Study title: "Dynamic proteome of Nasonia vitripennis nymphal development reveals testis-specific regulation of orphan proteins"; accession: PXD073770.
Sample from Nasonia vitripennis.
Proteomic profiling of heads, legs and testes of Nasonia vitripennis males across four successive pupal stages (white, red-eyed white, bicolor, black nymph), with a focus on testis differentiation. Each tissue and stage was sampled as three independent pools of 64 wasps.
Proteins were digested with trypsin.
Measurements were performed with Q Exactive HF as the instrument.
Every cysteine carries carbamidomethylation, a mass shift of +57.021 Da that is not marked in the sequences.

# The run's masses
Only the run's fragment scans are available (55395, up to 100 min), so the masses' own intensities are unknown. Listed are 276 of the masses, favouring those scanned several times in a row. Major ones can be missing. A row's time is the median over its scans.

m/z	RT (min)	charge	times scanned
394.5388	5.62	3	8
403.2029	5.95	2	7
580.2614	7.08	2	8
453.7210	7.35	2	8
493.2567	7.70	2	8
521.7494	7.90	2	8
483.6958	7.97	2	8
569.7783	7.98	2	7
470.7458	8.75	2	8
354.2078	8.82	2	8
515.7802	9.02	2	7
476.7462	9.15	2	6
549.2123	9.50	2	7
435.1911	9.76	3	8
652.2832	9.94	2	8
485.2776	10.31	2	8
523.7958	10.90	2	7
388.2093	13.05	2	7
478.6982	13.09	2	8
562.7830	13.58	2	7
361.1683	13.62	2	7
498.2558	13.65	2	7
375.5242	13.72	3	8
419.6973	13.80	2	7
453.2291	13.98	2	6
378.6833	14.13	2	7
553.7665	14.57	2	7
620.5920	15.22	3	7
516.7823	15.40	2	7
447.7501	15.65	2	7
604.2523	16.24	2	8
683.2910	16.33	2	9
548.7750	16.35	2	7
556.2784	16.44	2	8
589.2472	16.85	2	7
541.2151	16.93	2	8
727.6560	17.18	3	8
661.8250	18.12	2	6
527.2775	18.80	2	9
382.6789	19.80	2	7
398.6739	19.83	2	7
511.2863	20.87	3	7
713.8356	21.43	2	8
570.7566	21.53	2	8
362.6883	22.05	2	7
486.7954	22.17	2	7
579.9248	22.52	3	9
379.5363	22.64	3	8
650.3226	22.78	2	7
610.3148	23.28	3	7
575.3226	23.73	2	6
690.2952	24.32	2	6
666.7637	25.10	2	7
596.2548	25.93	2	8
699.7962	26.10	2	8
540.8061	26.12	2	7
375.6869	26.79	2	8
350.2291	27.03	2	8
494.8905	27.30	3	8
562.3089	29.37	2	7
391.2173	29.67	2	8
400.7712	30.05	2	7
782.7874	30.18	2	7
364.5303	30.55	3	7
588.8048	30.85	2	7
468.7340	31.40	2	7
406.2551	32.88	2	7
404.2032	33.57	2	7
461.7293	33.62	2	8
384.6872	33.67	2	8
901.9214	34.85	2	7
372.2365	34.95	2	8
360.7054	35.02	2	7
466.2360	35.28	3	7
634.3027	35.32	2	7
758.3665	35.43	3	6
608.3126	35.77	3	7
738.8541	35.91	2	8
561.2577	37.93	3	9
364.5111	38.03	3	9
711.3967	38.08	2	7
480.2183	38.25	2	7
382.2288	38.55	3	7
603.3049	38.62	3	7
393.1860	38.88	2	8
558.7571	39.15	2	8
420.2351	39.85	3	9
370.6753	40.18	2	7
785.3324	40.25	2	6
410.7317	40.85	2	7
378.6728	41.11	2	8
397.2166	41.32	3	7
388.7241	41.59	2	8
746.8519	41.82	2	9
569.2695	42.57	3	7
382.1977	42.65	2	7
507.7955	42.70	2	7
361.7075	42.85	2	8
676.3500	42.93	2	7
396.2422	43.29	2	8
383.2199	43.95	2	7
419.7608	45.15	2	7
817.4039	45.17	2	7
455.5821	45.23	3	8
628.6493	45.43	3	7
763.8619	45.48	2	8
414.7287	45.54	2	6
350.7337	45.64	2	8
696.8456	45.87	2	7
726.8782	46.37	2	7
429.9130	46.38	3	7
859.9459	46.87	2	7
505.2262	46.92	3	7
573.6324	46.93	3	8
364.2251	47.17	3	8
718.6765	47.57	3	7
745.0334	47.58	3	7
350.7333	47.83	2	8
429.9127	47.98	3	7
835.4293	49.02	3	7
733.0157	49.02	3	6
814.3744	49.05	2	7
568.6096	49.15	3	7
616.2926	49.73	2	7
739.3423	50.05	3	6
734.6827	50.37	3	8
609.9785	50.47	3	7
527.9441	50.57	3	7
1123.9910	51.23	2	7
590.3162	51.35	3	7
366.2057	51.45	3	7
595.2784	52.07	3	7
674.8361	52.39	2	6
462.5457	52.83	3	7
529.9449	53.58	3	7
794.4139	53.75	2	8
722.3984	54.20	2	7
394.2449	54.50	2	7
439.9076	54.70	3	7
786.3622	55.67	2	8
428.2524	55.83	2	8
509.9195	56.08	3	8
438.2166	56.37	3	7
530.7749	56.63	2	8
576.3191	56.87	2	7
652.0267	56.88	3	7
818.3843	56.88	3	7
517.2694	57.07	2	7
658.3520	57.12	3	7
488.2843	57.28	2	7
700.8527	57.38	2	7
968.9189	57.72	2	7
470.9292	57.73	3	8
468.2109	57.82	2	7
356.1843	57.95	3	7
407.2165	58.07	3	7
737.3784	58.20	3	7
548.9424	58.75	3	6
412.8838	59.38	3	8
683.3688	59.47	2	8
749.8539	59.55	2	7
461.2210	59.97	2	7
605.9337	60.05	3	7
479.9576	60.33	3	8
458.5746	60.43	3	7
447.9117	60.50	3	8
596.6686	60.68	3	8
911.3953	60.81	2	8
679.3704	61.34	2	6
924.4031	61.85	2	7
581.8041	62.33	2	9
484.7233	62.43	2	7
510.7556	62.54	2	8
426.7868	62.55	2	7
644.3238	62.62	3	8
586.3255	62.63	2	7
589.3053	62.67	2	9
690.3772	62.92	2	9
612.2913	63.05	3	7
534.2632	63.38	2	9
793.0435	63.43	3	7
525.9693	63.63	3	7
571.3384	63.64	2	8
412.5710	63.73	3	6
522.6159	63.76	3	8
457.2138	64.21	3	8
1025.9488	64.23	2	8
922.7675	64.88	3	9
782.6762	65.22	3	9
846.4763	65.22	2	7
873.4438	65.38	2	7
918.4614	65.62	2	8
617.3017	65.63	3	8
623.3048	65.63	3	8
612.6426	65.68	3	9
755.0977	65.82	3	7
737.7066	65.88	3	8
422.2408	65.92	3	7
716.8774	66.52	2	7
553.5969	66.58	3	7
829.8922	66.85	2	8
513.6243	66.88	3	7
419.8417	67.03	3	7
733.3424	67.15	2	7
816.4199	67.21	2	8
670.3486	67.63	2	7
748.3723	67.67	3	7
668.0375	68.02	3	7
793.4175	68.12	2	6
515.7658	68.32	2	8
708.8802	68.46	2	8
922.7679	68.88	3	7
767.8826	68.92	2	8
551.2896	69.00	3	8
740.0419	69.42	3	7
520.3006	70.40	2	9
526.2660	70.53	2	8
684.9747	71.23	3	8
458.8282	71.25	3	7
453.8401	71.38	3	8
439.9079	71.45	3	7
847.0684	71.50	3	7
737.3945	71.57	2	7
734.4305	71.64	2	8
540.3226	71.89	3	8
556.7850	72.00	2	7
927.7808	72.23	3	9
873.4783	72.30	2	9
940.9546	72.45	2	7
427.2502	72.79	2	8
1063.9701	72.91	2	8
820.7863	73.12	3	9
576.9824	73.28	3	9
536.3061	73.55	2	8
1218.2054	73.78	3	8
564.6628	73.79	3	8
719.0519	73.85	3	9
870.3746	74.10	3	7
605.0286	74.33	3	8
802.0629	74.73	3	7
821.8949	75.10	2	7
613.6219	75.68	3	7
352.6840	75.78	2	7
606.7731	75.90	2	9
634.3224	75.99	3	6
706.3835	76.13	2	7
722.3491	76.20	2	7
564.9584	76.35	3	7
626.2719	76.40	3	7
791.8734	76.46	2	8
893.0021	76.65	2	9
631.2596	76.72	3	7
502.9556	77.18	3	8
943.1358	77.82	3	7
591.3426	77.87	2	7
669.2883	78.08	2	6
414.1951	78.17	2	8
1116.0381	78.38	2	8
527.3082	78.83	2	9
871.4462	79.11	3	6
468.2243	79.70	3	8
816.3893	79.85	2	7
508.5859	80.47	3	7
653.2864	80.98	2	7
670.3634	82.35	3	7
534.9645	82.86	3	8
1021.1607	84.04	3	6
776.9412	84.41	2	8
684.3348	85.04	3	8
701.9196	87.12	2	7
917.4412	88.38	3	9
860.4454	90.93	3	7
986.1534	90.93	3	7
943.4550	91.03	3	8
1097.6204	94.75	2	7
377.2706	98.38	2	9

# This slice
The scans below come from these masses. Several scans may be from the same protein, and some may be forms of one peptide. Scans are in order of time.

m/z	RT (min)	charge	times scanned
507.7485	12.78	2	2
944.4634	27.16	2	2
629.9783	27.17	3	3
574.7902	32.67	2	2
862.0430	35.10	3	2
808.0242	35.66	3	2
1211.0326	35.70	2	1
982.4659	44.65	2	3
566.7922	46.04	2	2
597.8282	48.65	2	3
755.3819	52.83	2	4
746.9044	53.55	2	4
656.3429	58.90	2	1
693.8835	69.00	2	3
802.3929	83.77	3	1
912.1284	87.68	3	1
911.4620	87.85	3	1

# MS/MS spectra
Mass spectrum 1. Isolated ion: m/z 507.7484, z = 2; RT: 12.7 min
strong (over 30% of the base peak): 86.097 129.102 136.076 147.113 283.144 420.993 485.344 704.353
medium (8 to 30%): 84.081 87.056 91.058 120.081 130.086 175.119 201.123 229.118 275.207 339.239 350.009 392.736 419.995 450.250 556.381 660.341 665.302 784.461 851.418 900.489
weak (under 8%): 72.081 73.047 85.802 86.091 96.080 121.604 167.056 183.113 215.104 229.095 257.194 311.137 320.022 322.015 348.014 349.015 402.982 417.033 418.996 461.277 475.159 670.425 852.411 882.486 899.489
Identified fragments:
imm Y 136.076
a2 283.144
y1-H2O 129.102
y6 704.353
y1 147.113
imm F 120.081
imm K-NH3 84.081
y7 851.418
y2 275.207
y1-NH3 130.086
imm N 87.056
b2 311.137
y4 461.277
y2-H2O 257.194
Match: YFNEDAKK
ID confidence: very high, 99%
Could also be: n/a
Apparently also in the isolation window: LDNNAPLKK/2 at m/z 506.79, with b2 229.118, y4 485.344, y5 556.381, y6 670.425, y7 784.461, y8 899.489

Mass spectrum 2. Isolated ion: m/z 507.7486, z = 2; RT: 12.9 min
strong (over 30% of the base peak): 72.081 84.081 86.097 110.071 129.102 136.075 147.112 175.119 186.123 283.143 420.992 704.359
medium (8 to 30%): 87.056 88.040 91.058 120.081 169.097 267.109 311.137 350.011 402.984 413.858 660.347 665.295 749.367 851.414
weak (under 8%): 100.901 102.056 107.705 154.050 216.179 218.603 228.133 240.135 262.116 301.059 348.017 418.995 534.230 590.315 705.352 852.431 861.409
Same precursor as scan 1 and at about the same time. Shared peaks include scan 1's b2, y1, y6 and y7.
Identified fragments:
imm Y 136.075
y1-H2O 129.102
a2 283.143
y6 704.359
y1 147.112
imm K-NH3 84.081
imm D 88.040
imm F 120.081
imm N 87.056
b2 311.137
y7 851.414
y5 590.315
imm E 102.056
Match: YFNEDAKK
ID confidence: high, 95%
Could also be: n/a

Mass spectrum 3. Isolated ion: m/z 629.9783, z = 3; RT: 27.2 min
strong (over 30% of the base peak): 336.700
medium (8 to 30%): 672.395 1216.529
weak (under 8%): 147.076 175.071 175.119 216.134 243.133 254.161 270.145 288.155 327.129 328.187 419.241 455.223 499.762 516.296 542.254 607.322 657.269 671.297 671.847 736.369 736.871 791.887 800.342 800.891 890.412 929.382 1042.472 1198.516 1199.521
Identified fragments:
y5++ 336.700
b11 1216.529
y5 672.395
b3-H2O 270.145
y3 419.241
y13++ 800.891
y12++ M+1 736.871
y5-NH3++ 328.187
y10++ 607.322
y12++ 736.369
b10-H2O++ 542.254
y8++ 499.762
y11++ 671.847
y1 175.119
internal PR 254.161
b11-H2O M+1 1199.521
internal KPND 455.223
b2 175.071
internal IE 243.133
b11-H2O 1198.516
y13-H2O++ 791.887
internal SK 216.134
b3 288.155
a2 147.076
b6-H2O 657.269
b8 890.412
internal PND 327.129
Match: SSIEEESKPNDPRPFR
ID confidence: very high, 99%
Could also be: n/a

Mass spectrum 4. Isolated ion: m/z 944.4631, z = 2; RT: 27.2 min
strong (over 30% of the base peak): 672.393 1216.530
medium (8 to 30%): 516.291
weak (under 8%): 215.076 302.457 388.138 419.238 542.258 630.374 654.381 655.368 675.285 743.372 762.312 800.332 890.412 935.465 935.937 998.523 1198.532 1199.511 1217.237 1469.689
The same neutral mass as scan 3, in a different charge state and at about the same time. Shared peaks include that scan's b8, b11, y3 and y5.
Identified fragments:
y5 672.393
b11 1216.530
y5-NH3 655.368
p-NH3++ 935.937
b8 890.412
y8 998.523
b11-NH3 1199.511
b11-H2O 1198.532
y3 419.238
b10-H2O++ 542.258
b7 762.312
b6 675.285
p-H2O++ 935.465
b13 1469.689
internal EEE 388.138
Match: SSIEEESKPNDPRPFR
ID confidence: high, 90%
Could also be: n/a

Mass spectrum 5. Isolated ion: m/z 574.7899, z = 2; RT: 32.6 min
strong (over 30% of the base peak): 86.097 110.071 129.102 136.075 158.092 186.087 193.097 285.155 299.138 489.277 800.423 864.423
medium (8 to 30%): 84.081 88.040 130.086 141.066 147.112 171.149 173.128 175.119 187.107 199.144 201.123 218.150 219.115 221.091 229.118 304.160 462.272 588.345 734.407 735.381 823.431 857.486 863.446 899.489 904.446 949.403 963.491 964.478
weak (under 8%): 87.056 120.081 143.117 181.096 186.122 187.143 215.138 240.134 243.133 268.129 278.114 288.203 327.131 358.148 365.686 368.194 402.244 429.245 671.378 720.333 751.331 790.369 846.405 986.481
Identified fragments:
b2 186.087
y7 864.423
a2 158.092
y7-CH4SO 800.423
b3 285.155
imm L/I 86.097
y4 489.277
y5 588.345
y6 735.381
y8 963.491
y1 175.119
y8-CH4SO 899.489
y6-CH4SO 671.378
b3-NH3 268.129
y3 402.244
y6++ 368.194
y2 288.203
y7-H2O 846.405
a1 87.056
Match: NAVEM(ox)VSNIR
ID confidence: very high, 99%
Could also be: n/a

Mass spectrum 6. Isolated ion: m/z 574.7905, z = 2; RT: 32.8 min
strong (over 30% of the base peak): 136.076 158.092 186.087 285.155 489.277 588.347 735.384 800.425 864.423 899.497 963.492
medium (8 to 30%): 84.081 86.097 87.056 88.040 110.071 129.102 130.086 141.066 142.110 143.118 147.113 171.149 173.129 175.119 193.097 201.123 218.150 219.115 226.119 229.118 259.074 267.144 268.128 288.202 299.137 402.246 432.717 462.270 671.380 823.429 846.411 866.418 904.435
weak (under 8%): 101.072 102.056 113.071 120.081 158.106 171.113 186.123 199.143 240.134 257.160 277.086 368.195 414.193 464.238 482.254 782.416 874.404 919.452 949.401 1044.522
The same precursor as scan 5 and at about the same time. The peaks in common include scan 5's y2, y3, y4, y5, y6, y6++, y7 and y8.
Identified fragments:
y7 864.423
b2 186.087
a2 158.092
y7-CH4SO 800.425
b3 285.155
y4 489.277
y6 735.384
y5 588.347
y8 963.492
y8-CH4SO 899.497
imm L/I 86.097
y1 175.119
internal VE-CO 201.123
y6-CH4SO 671.380
internal VE 229.118
b3-NH3 268.128
internal AV-CO 143.118
y3 402.246
y2 288.202
b3-H2O 267.144
y7-H2O 846.411
y7++ 432.717
a1 87.056
internal EM(ox)-H2O 259.074
internal AV 171.113
a3 257.160
y8++ 482.254
internal EM(ox) 277.086
y6++ 368.195
imm E 102.056
Match: NAVEM(ox)VSNIR
ID confidence: very high, 99%
Could also be: n/a

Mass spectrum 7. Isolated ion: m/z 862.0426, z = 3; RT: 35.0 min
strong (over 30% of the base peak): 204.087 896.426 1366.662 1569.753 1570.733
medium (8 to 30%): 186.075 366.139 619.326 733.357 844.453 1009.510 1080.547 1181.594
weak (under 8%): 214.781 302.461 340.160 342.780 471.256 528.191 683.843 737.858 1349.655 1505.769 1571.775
Identified fragments:
oxonium HexNAc 204.087
Y1 1569.753
Y0 1366.662
y7 896.426
y8 1009.510
y5 619.326
oxonium HexHexNAc 366.139
oxonium HexNAc-H2O 186.075
y6 733.357
y9 1080.547
y10 1181.594
Y0++ 683.843
b5 471.256
b4-H2O 340.160
oxonium Hex2HexNAc 528.191
Match: N(HexNAc2Hex5)ATALYNPM(ox)TVR isolated at M+1
ID confidence: high, 90%
Could also be: n/a

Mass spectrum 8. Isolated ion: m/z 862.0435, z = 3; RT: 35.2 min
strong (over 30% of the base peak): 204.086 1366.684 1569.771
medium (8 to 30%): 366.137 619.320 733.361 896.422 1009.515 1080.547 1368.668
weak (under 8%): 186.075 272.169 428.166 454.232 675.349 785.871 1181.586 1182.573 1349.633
Identified fragments:
oxonium HexNAc 204.086
Y0 1366.684
Y1 1569.771
y7 896.422
y5 619.320
y6 733.361
oxonium HexHexNAc 366.137
y9 1080.547
y8 1009.515
oxonium HexNAc-H2O 186.075
y10 1181.586
b5-NH3 454.232
Match: N(HexNAc2Hex5)ATALYNPM(ox)TVR isolated at M+1
ID confidence: high, 90%
Could also be: n/a

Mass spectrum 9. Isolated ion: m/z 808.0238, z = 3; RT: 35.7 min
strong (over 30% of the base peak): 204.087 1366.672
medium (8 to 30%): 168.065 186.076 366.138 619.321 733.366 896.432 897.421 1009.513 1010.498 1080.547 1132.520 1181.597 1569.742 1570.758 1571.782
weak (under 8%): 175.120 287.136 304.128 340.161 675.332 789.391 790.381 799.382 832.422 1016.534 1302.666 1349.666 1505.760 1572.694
Identified fragments:
oxonium HexNAc 204.087
Y0 1366.672
y7 896.432
oxonium HexNAc-2H2O 168.065
y5 619.321
y6 733.366
oxonium HexHexNAc 366.138
oxonium HexNAc-H2O 186.076
Y1 M+1 1570.758
y9 1080.547
Y1 1569.742
y10 1181.597
y8 1009.513
y1 175.120
b3 287.136
b4-H2O 340.161
Match: N(HexNAc2Hex4)ATALYNPM(ox)TVR isolated at M+1
ID confidence: high, 90%
Could also be: n/a

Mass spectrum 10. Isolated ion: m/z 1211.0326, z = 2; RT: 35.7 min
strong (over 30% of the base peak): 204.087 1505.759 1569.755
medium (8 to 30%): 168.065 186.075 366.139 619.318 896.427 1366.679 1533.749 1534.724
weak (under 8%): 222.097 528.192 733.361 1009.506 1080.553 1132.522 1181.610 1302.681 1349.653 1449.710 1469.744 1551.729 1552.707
Identified fragments:
oxonium HexNAc 204.087
Y1 1569.755
oxonium HexNAc-2H2O 168.065
Y0 1366.679
oxonium HexHexNAc 366.139
oxonium HexNAc-H2O 186.075
y7 896.427
y5 619.318
y6 733.361
y8 1009.506
oxonium Hex2HexNAc 528.192
y9 1080.553
y10 1181.610
Match: N(HexNAc2Hex4)ATALYNPM(ox)TVR
ID confidence: high, 90%
Could also be: n/a

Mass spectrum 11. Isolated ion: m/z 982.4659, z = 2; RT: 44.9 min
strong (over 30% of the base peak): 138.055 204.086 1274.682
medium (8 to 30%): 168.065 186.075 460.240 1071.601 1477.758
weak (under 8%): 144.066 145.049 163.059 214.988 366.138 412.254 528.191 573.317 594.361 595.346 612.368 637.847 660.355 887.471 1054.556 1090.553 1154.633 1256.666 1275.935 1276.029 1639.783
Identified fragments:
Y1 1274.682
oxonium HexNAc 204.086
oxonium HexNAc fragment 138.055
oxonium HexNAc-2H2O 168.065
y4 460.240
Y0 1071.601
Y2 1477.758
oxonium HexNAc-H2O 186.075
oxonium HexHexNAc 366.138
y6 660.355
b6-NH3 595.346
Y1++ 637.847
oxonium Hex2HexNAc 528.191
b6-H2O 594.361
y5 573.317
b4 412.254
b6 612.368
oxonium HexNAc fragment 144.066
y8 887.471
Match: LAN(HexNAc2Hex3)ISLPSEK
ID confidence: high, 90%
Could also be: n/a

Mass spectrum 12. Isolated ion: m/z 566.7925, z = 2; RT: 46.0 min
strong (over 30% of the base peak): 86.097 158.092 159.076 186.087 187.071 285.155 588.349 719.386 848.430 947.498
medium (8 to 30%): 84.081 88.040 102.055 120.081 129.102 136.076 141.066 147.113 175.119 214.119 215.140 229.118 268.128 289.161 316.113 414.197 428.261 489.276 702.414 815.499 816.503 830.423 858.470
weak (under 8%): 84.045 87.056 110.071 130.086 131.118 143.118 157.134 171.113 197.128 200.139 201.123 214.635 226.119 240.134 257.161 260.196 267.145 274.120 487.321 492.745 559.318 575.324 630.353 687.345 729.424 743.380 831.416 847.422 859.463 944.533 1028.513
Relative to scan 5, the neutral mass is about 15.99 Da lighter. The peaks in common include that scan's b2, b3, y1, y4 and y5. Shifted by that mass: that scan's y6 to 719.386, y7 to 848.430, y8 to 947.498.
Identified fragments:
y7 848.430
b2 186.087
a2 158.092
y6 719.386
b3 285.155
imm L/I 86.097
y8 947.498
y5 588.349
y4 489.276
y1 175.119
imm E 102.055
internal VE 229.118
b3-NH3 268.128
y7-H2O 830.423
b4 414.197
internal VE-CO 201.123
internal AV-CO 143.118
imm E-H2O 84.045
b3-H2O 267.145
internal AV 171.113
a3 257.161
a1 87.056
Match: NAVEMVSNIR
ID confidence: very high, 99%
Could also be: n/a
Apparently also in the isolation window: ICEVAAELAR/2 at m/z 566.30, with b2 274.120, y5 559.318, y6 630.353, y7 729.424, y8 858.470

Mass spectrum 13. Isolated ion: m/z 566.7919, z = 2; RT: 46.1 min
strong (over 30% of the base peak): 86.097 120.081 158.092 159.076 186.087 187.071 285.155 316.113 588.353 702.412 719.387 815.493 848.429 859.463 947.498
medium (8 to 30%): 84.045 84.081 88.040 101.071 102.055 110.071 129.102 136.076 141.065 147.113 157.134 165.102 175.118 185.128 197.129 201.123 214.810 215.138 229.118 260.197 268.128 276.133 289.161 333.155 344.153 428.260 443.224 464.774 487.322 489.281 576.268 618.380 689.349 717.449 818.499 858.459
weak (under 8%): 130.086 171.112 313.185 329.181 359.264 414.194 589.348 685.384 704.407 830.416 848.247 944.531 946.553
Same precursor as scan 12 and at about the same time. The peaks in common include that scan's b3, b4, y1, y4, y5, y6, y7 and y8.
Identified fragments:
y7 848.429
imm L/I 86.097
b2 186.087
a2 158.092
y6 719.387
b3 285.155
y8 947.498
y5 588.353
y4 489.281
imm E 102.055
y1 175.118
b3-NH3 268.128
imm E-H2O 84.045
b4 414.194
y7-H2O 830.416
Match: NAVEMVSNIR
ID confidence: very high, 99%
Could also be: n/a

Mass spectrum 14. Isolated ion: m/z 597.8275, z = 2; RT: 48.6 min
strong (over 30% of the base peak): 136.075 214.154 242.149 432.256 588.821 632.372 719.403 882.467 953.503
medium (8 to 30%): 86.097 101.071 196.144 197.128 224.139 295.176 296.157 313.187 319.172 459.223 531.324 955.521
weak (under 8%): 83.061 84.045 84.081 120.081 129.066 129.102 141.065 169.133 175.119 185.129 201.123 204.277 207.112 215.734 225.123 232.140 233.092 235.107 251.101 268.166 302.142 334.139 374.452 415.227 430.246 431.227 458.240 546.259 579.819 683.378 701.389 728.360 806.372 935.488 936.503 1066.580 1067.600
Identified fragments:
y9 953.503
y7 719.403
imm Y 136.075
p-H2O++ 588.821
y8 882.467
a2 214.154
b2 242.149
y6 632.372
y4 432.256
b2-H2O 224.139
b3 313.187
y5 531.324
y3 319.172
b3-H2O 295.176
b4-NH3 459.223
b3-NH3 296.157
imm L/I 86.097
a1 101.071
internal AY-CO 207.112
b2-NH3 225.123
y1 175.119
y2 232.140
y10 1066.580
y7-H2O 701.389
imm Q-NH3 84.045
internal AY 235.107
internal YS 251.101
b4-H2O 458.240
b5-NH3 546.259
y9-H2O 935.488
internal YS-H2O 233.092
y3-NH3 302.142
y4-NH3 415.227
internal TV 201.123
internal LA 185.129
Match: QLAYSTVISGR
ID confidence: very high, 99%
Could also be: n/a

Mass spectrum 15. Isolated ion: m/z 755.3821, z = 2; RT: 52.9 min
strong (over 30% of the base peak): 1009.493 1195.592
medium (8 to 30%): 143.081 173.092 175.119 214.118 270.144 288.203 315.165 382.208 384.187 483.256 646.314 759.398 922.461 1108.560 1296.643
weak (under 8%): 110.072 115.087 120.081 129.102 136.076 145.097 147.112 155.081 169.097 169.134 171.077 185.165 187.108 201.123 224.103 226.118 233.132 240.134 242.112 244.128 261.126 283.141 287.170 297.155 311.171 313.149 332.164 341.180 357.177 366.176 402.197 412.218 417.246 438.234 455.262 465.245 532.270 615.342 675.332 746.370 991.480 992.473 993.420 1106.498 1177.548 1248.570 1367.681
Identified fragments:
y8 1009.493
y10 1195.592
y9 1108.560
y7 922.461
y6 759.398
b2 143.081
y5 646.314
b3 214.118
y11 1296.643
b5-H2O 384.187
y1 175.119
b4 315.165
internal AT 173.092
y2 288.203
b6-H2O 483.256
a2 115.087
y3 417.246
imm Y 136.076
internal SV-H2O 169.097
y4 532.270
b4-H2O 297.155
internal AAT 244.128
internal AAT-H2O 226.118
y8-NH3 992.473
internal AT-CO 145.097
y12 1367.681
b5 402.197
y8-H2O 991.480
p-H2O++ 746.370
y12-H2O++ 675.332
internal AT-H2O 155.081
a4 287.170
internal SV 187.108
Match: AAATSVSYLNDEIR
ID confidence: very high, 99%
Could also be: n/a

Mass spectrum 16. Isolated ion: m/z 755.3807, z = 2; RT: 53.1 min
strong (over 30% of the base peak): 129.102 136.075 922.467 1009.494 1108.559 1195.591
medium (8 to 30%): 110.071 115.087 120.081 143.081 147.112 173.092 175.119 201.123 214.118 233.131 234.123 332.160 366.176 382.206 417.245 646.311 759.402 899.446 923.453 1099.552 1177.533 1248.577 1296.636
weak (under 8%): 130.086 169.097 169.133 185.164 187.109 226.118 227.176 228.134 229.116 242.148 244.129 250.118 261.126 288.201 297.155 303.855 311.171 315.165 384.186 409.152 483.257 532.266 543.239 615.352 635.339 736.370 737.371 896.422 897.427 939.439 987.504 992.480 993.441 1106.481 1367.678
Same precursor as scan 15 and at about the same time. Recurring here: that scan's y5, y6, y7, y8, y9, y10, y11 and y12.
Identified fragments:
y8 1009.494
imm Y 136.075
y10 1195.591
y7 922.467
y9 1108.559
b2 143.081
y6 759.402
y1 175.119
y5 646.311
b3 214.118
y11 1296.636
internal AT 173.092
y3 417.245
a2 115.087
b4 315.165
b6-H2O 483.257
b5-H2O 384.186
internal SV-H2O 169.097
b4-H2O 297.155
y2 288.201
internal SV 187.109
internal AAT-H2O 226.118
internal LN 228.134
internal AAT 244.129
y12 1367.678
y4 532.266
Match: AAATSVSYLNDEIR
ID confidence: very high, 99%
Could also be: n/a

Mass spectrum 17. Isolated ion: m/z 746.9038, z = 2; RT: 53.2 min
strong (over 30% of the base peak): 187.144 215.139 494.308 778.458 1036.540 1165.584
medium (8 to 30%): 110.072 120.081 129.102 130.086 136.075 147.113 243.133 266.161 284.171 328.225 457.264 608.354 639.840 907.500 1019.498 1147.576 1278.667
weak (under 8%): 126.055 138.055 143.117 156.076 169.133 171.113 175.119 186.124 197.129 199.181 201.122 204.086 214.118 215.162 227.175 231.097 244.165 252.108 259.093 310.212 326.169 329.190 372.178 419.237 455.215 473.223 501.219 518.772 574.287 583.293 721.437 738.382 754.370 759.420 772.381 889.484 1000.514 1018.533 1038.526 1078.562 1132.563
Identified fragments:
b2 215.139
a2 187.144
y10 1165.584
y4 494.308
y9 1036.540
y7 778.458
y11 1278.667
y8 907.500
y2 284.171
internal IE 243.133
y1-H2O 129.102
imm H 110.072
y5 608.354
b3 328.225
y1 147.113
y10-H2O 1147.576
y11++ 639.840
y2-H2O 266.161
y1-NH3 130.086
b4 457.264
y10-H2O++ 574.287
y10++ 583.293
internal IEE 372.178
y9-H2O 1018.533
y8-H2O 889.484
y6 721.437
b7-H2O 754.370
internal LI-CO 199.181
internal EE-CO 231.097
p-NH3++ 738.382
b2-H2O 197.129
internal EE 259.093
internal GL-CO 143.117
b7 772.381
internal GL 171.113
y9++ 518.772
b3-H2O 310.212
internal LI 227.175
internal IEEE 501.219
Match: TLIEEEGLNPLHK
ID confidence: very high, 99%
Could also be: n/a

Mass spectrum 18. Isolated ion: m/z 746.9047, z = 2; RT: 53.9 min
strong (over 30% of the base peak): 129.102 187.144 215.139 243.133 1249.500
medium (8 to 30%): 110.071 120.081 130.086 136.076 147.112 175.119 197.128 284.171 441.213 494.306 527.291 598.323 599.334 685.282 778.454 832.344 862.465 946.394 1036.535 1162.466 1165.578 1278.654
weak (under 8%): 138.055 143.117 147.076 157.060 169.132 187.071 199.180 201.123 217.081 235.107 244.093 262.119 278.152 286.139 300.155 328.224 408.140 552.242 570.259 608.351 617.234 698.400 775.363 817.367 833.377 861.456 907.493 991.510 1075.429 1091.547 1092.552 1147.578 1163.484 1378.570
Same precursor as scan 17. Recurring here: scan 17's y2, y4, y5, y7, y8, y9, y10 and y11.
Identified fragments:
b2 215.139
a2 187.144
y1-H2O 129.102
y1 147.112
y10 1165.578
imm H 110.071
y9 1036.535
y4 494.306
y7 778.454
y11 1278.654
y1-NH3 130.086
y2 284.171
b2-H2O 197.128
internal EG 187.071
y5 608.351
y8 907.493
y10-H2O 1147.578
b3 328.224
internal EGL 300.155
Match: TLIEEEGLNPLHK
ID confidence: very high, 99%
Could also be: n/a
Apparently also in the isolation window: LESSENFDEYMK/2 at m/z 746.32, with b2 243.133, y2 278.152, y3 441.213, y4 570.259, y5 685.282, y7 946.394, y8 1075.429, y9 1162.466, y10 1249.500

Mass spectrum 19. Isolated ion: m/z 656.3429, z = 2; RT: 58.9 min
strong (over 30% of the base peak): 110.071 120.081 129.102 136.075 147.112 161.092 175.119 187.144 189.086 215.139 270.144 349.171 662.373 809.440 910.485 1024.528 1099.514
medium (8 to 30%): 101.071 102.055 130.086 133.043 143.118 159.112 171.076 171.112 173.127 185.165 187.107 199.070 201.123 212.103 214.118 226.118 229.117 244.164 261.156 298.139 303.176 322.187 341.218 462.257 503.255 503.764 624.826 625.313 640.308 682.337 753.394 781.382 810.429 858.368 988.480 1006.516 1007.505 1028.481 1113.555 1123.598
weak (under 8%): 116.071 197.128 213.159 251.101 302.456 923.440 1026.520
Identified fragments:
imm F 120.081
y1-H2O 129.102
y9 1024.528
b2 189.086
b3-H2O 270.144
y1 147.112
y8 910.485
y7 809.440
a2 161.092
y3 349.171
y6 662.373
internal SI 201.123
b2-H2O 171.076
y10 1123.598
y4 462.257
internal SV-CO 159.112
y1-NH3 130.086
y9-NH3 1007.505
y9-H2O 1006.516
internal VN 214.118
y9-H2O++ 503.764
internal SI-CO 173.127
internal SV 187.107
Match: TSVNTFSIISDK
ID confidence: very high, 99%
Could also be: n/a

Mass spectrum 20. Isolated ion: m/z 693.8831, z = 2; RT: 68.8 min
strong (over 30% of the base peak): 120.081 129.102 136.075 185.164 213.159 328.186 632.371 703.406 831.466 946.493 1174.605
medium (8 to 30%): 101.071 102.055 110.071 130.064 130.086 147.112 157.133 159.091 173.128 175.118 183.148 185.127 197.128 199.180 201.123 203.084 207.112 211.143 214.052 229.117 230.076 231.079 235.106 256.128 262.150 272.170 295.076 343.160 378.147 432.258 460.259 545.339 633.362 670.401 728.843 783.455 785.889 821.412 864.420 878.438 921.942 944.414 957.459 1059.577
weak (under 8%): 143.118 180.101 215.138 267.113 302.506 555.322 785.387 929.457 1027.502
Identified fragments:
a2 185.164
y11 1174.605
b3 328.186
y9 946.493
b2 213.159
y8 831.466
y6 632.371
y7 703.406
y1 175.118
internal SL 201.123
y4 432.258
y10 1059.577
internal ID 229.117
y2 262.150
imm Q 101.071
y5 545.339
internal SL-CO 173.128
Match: VIDLDQASLGLSR
ID confidence: very high, 99%
Could also be: n/a

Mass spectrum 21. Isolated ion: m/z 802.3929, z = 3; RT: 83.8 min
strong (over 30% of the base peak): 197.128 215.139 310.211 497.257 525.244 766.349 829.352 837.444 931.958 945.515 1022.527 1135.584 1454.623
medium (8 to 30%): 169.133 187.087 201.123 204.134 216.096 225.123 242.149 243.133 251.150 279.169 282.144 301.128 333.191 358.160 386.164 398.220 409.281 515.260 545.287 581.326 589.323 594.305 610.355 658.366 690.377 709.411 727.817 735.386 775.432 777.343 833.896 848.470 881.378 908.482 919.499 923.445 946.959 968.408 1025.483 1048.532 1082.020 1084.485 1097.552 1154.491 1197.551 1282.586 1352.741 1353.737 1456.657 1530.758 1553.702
Identified fragments:
y16++ 931.958
a2 215.139
b5-H2O 525.244
internal PVL 310.211
y12 1454.623
y6 766.349
y19++ 1082.020
y14++ 833.896
y9 1154.491
b2-H2O 225.123
y8 968.408
b2 243.133
y4 594.305
internal GGW 301.128
y13 1553.702
y2 333.191
y13++ 777.343
y16-NH3++ 923.445
y12++ 727.817
internal PVLV 409.281
b3-H2O 282.144
y10 1282.586
internal PVLVGD 581.326
y7 881.378
Match: ELGGWPVLVGDKWSDGDFNWK
ID confidence: very high, 99%
Could also be: n/a

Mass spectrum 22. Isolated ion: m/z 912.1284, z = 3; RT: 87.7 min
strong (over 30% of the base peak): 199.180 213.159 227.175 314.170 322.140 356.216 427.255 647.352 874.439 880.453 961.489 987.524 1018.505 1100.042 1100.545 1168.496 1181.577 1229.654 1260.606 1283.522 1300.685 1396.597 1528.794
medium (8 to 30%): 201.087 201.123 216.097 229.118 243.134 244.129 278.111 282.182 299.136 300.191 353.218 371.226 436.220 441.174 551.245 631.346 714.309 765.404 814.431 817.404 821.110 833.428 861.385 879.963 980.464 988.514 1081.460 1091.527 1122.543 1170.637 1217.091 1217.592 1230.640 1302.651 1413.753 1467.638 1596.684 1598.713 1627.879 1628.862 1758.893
Identified fragments:
y19++ M+1 1100.545
y22++ 1260.606
b2 213.159
y19++ 1100.042
y8 874.439
y12 1300.685
internal IL 227.175
y18++ 1018.505
internal IAEI 427.255
internal IL-CO 199.180
y14 1528.794
y9 987.524
internal EIL 356.216
internal SAY 322.140
internal IAE 314.170
y20++ 1181.577
y17++ 961.489
y11 1229.654
y15 1627.879
y13 1413.753
b4-H2O 353.218
b3-H2O 282.182
y16++ 879.963
y21++ M+1 1217.592
b3 300.191
y2-NH3 201.123
y15++ 814.431
internal YYN 441.174
internal YN 278.111
y5 631.346
b4 371.226
y19-NH3++ 1091.527
y7 817.404
y16 1758.893
internal DI 229.118
y21++ 1217.091
internal EI 243.134
internal AE 201.087
Match: IVSAYYNYMVDIAEILGADREQAK isolated at M+2
ID confidence: very high, 99%
Could also be: n/a

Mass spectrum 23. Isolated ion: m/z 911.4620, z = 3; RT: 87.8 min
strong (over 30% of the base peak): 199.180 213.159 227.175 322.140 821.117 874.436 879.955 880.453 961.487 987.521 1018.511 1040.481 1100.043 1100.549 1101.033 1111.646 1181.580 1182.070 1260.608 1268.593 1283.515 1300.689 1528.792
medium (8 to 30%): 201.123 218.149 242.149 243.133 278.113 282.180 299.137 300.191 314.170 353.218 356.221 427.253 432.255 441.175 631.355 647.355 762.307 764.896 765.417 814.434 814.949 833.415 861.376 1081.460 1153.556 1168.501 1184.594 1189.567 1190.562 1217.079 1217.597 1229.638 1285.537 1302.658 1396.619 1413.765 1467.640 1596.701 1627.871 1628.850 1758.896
Identified fragments:
y19++ M+1 1100.549
y22++ 1260.608
b2 213.159
y19++ 1100.043
y8 874.436
y12 1300.689
y16++ M+1 880.453
y18++ 1018.511
y20++ 1181.580
y14 1528.792
y9 987.521
y17++ 961.487
y16++ 879.955
internal SAY 322.140
y11 1229.638
b3-H2O 282.180
y13 1413.765
b3 300.191
b4-H2O 353.218
y15 1627.871
internal YYN 441.175
y16 1758.896
internal YN 278.113
y5 631.355
y15++ 814.434
internal IAE 314.170
y21++ 1217.079
internal LGA 242.149
y14++ 764.896
y2 218.149
y2-NH3 201.123
internal EI 243.133
Match: IVSAYYNYMVDIAEILGADREQAK
ID confidence: very high, 99%
Could also be: n/a
Apparently also in the isolation window: ILEAIDSGYFYDTMGK/2 at m/z 911.93, with b2 227.175, b4 427.253, y7 861.376, y9 1081.460, y10 1168.501, y11 1283.515, y13 1467.640

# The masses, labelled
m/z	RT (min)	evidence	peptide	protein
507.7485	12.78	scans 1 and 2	YFNEDAKK	Neprilysin-2 (A0A7M7H5N6)
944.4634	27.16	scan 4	SSIEEESKPNDPRPFR	Neprilysin-2 (A0A7M7H5N6)
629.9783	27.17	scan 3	SSIEEESKPNDPRPFR	Neprilysin-2 (A0A7M7H5N6)
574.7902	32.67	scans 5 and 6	NAVEM(ox)VSNIR	Neprilysin-2 (A0A7M7H5N6)
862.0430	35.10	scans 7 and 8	N(HexNAc2Hex5)ATALYNPM(ox)TVR isolated at M+1	Neprilysin-2 (A0A7M7H5N6)
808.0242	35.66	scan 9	N(HexNAc2Hex4)ATALYNPM(ox)TVR isolated at M+1	Neprilysin-2 (A0A7M7H5N6)
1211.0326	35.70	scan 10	N(HexNAc2Hex4)ATALYNPM(ox)TVR	Neprilysin-2 (A0A7M7H5N6)
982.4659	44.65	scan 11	LAN(HexNAc2Hex3)ISLPSEK	Neprilysin-2 (A0A7M7H5N6)
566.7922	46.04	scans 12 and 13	NAVEMVSNIR	Neprilysin-2 (A0A7M7H5N6)
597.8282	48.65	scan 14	QLAYSTVISGR	Neprilysin-2 (A0A7M7H5N6)
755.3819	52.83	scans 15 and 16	AAATSVSYLNDEIR	Neprilysin-2 (A0A7M7H5N6)
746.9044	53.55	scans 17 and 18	TLIEEEGLNPLHK	Neprilysin-2 (A0A7M7H5N6)
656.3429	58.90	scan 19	TSVNTFSIISDK	Neprilysin-2 (A0A7M7H5N6)
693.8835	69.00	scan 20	VIDLDQASLGLSR	Neprilysin-2 (A0A7M7H5N6)
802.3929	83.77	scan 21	ELGGWPVLVGDKWSDGDFNWK	Neprilysin-2 (A0A7M7H5N6)
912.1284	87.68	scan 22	IVSAYYNYMVDIAEILGADREQAK isolated at M+2	Neprilysin-2 (A0A7M7H5N6)
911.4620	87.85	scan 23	IVSAYYNYMVDIAEILGADREQAK	Neprilysin-2 (A0A7M7H5N6)

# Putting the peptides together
- Scans 1, 2, 3, 4, 5, 6, 7, 8, 9, 10, 11, 12, 13, 14, 15, 16, 17, 18, 19, 20, 21, 22 and 23: 12 peptides of Neprilysin-2 (100115299, A0A7M7H5N6). These scans cover residues 197-208, 215-230, 243-255, 259-279, 311-323, 334-357, 370-379, 382-393, 455-468, 471-481 and 511-528 of its 830 residues.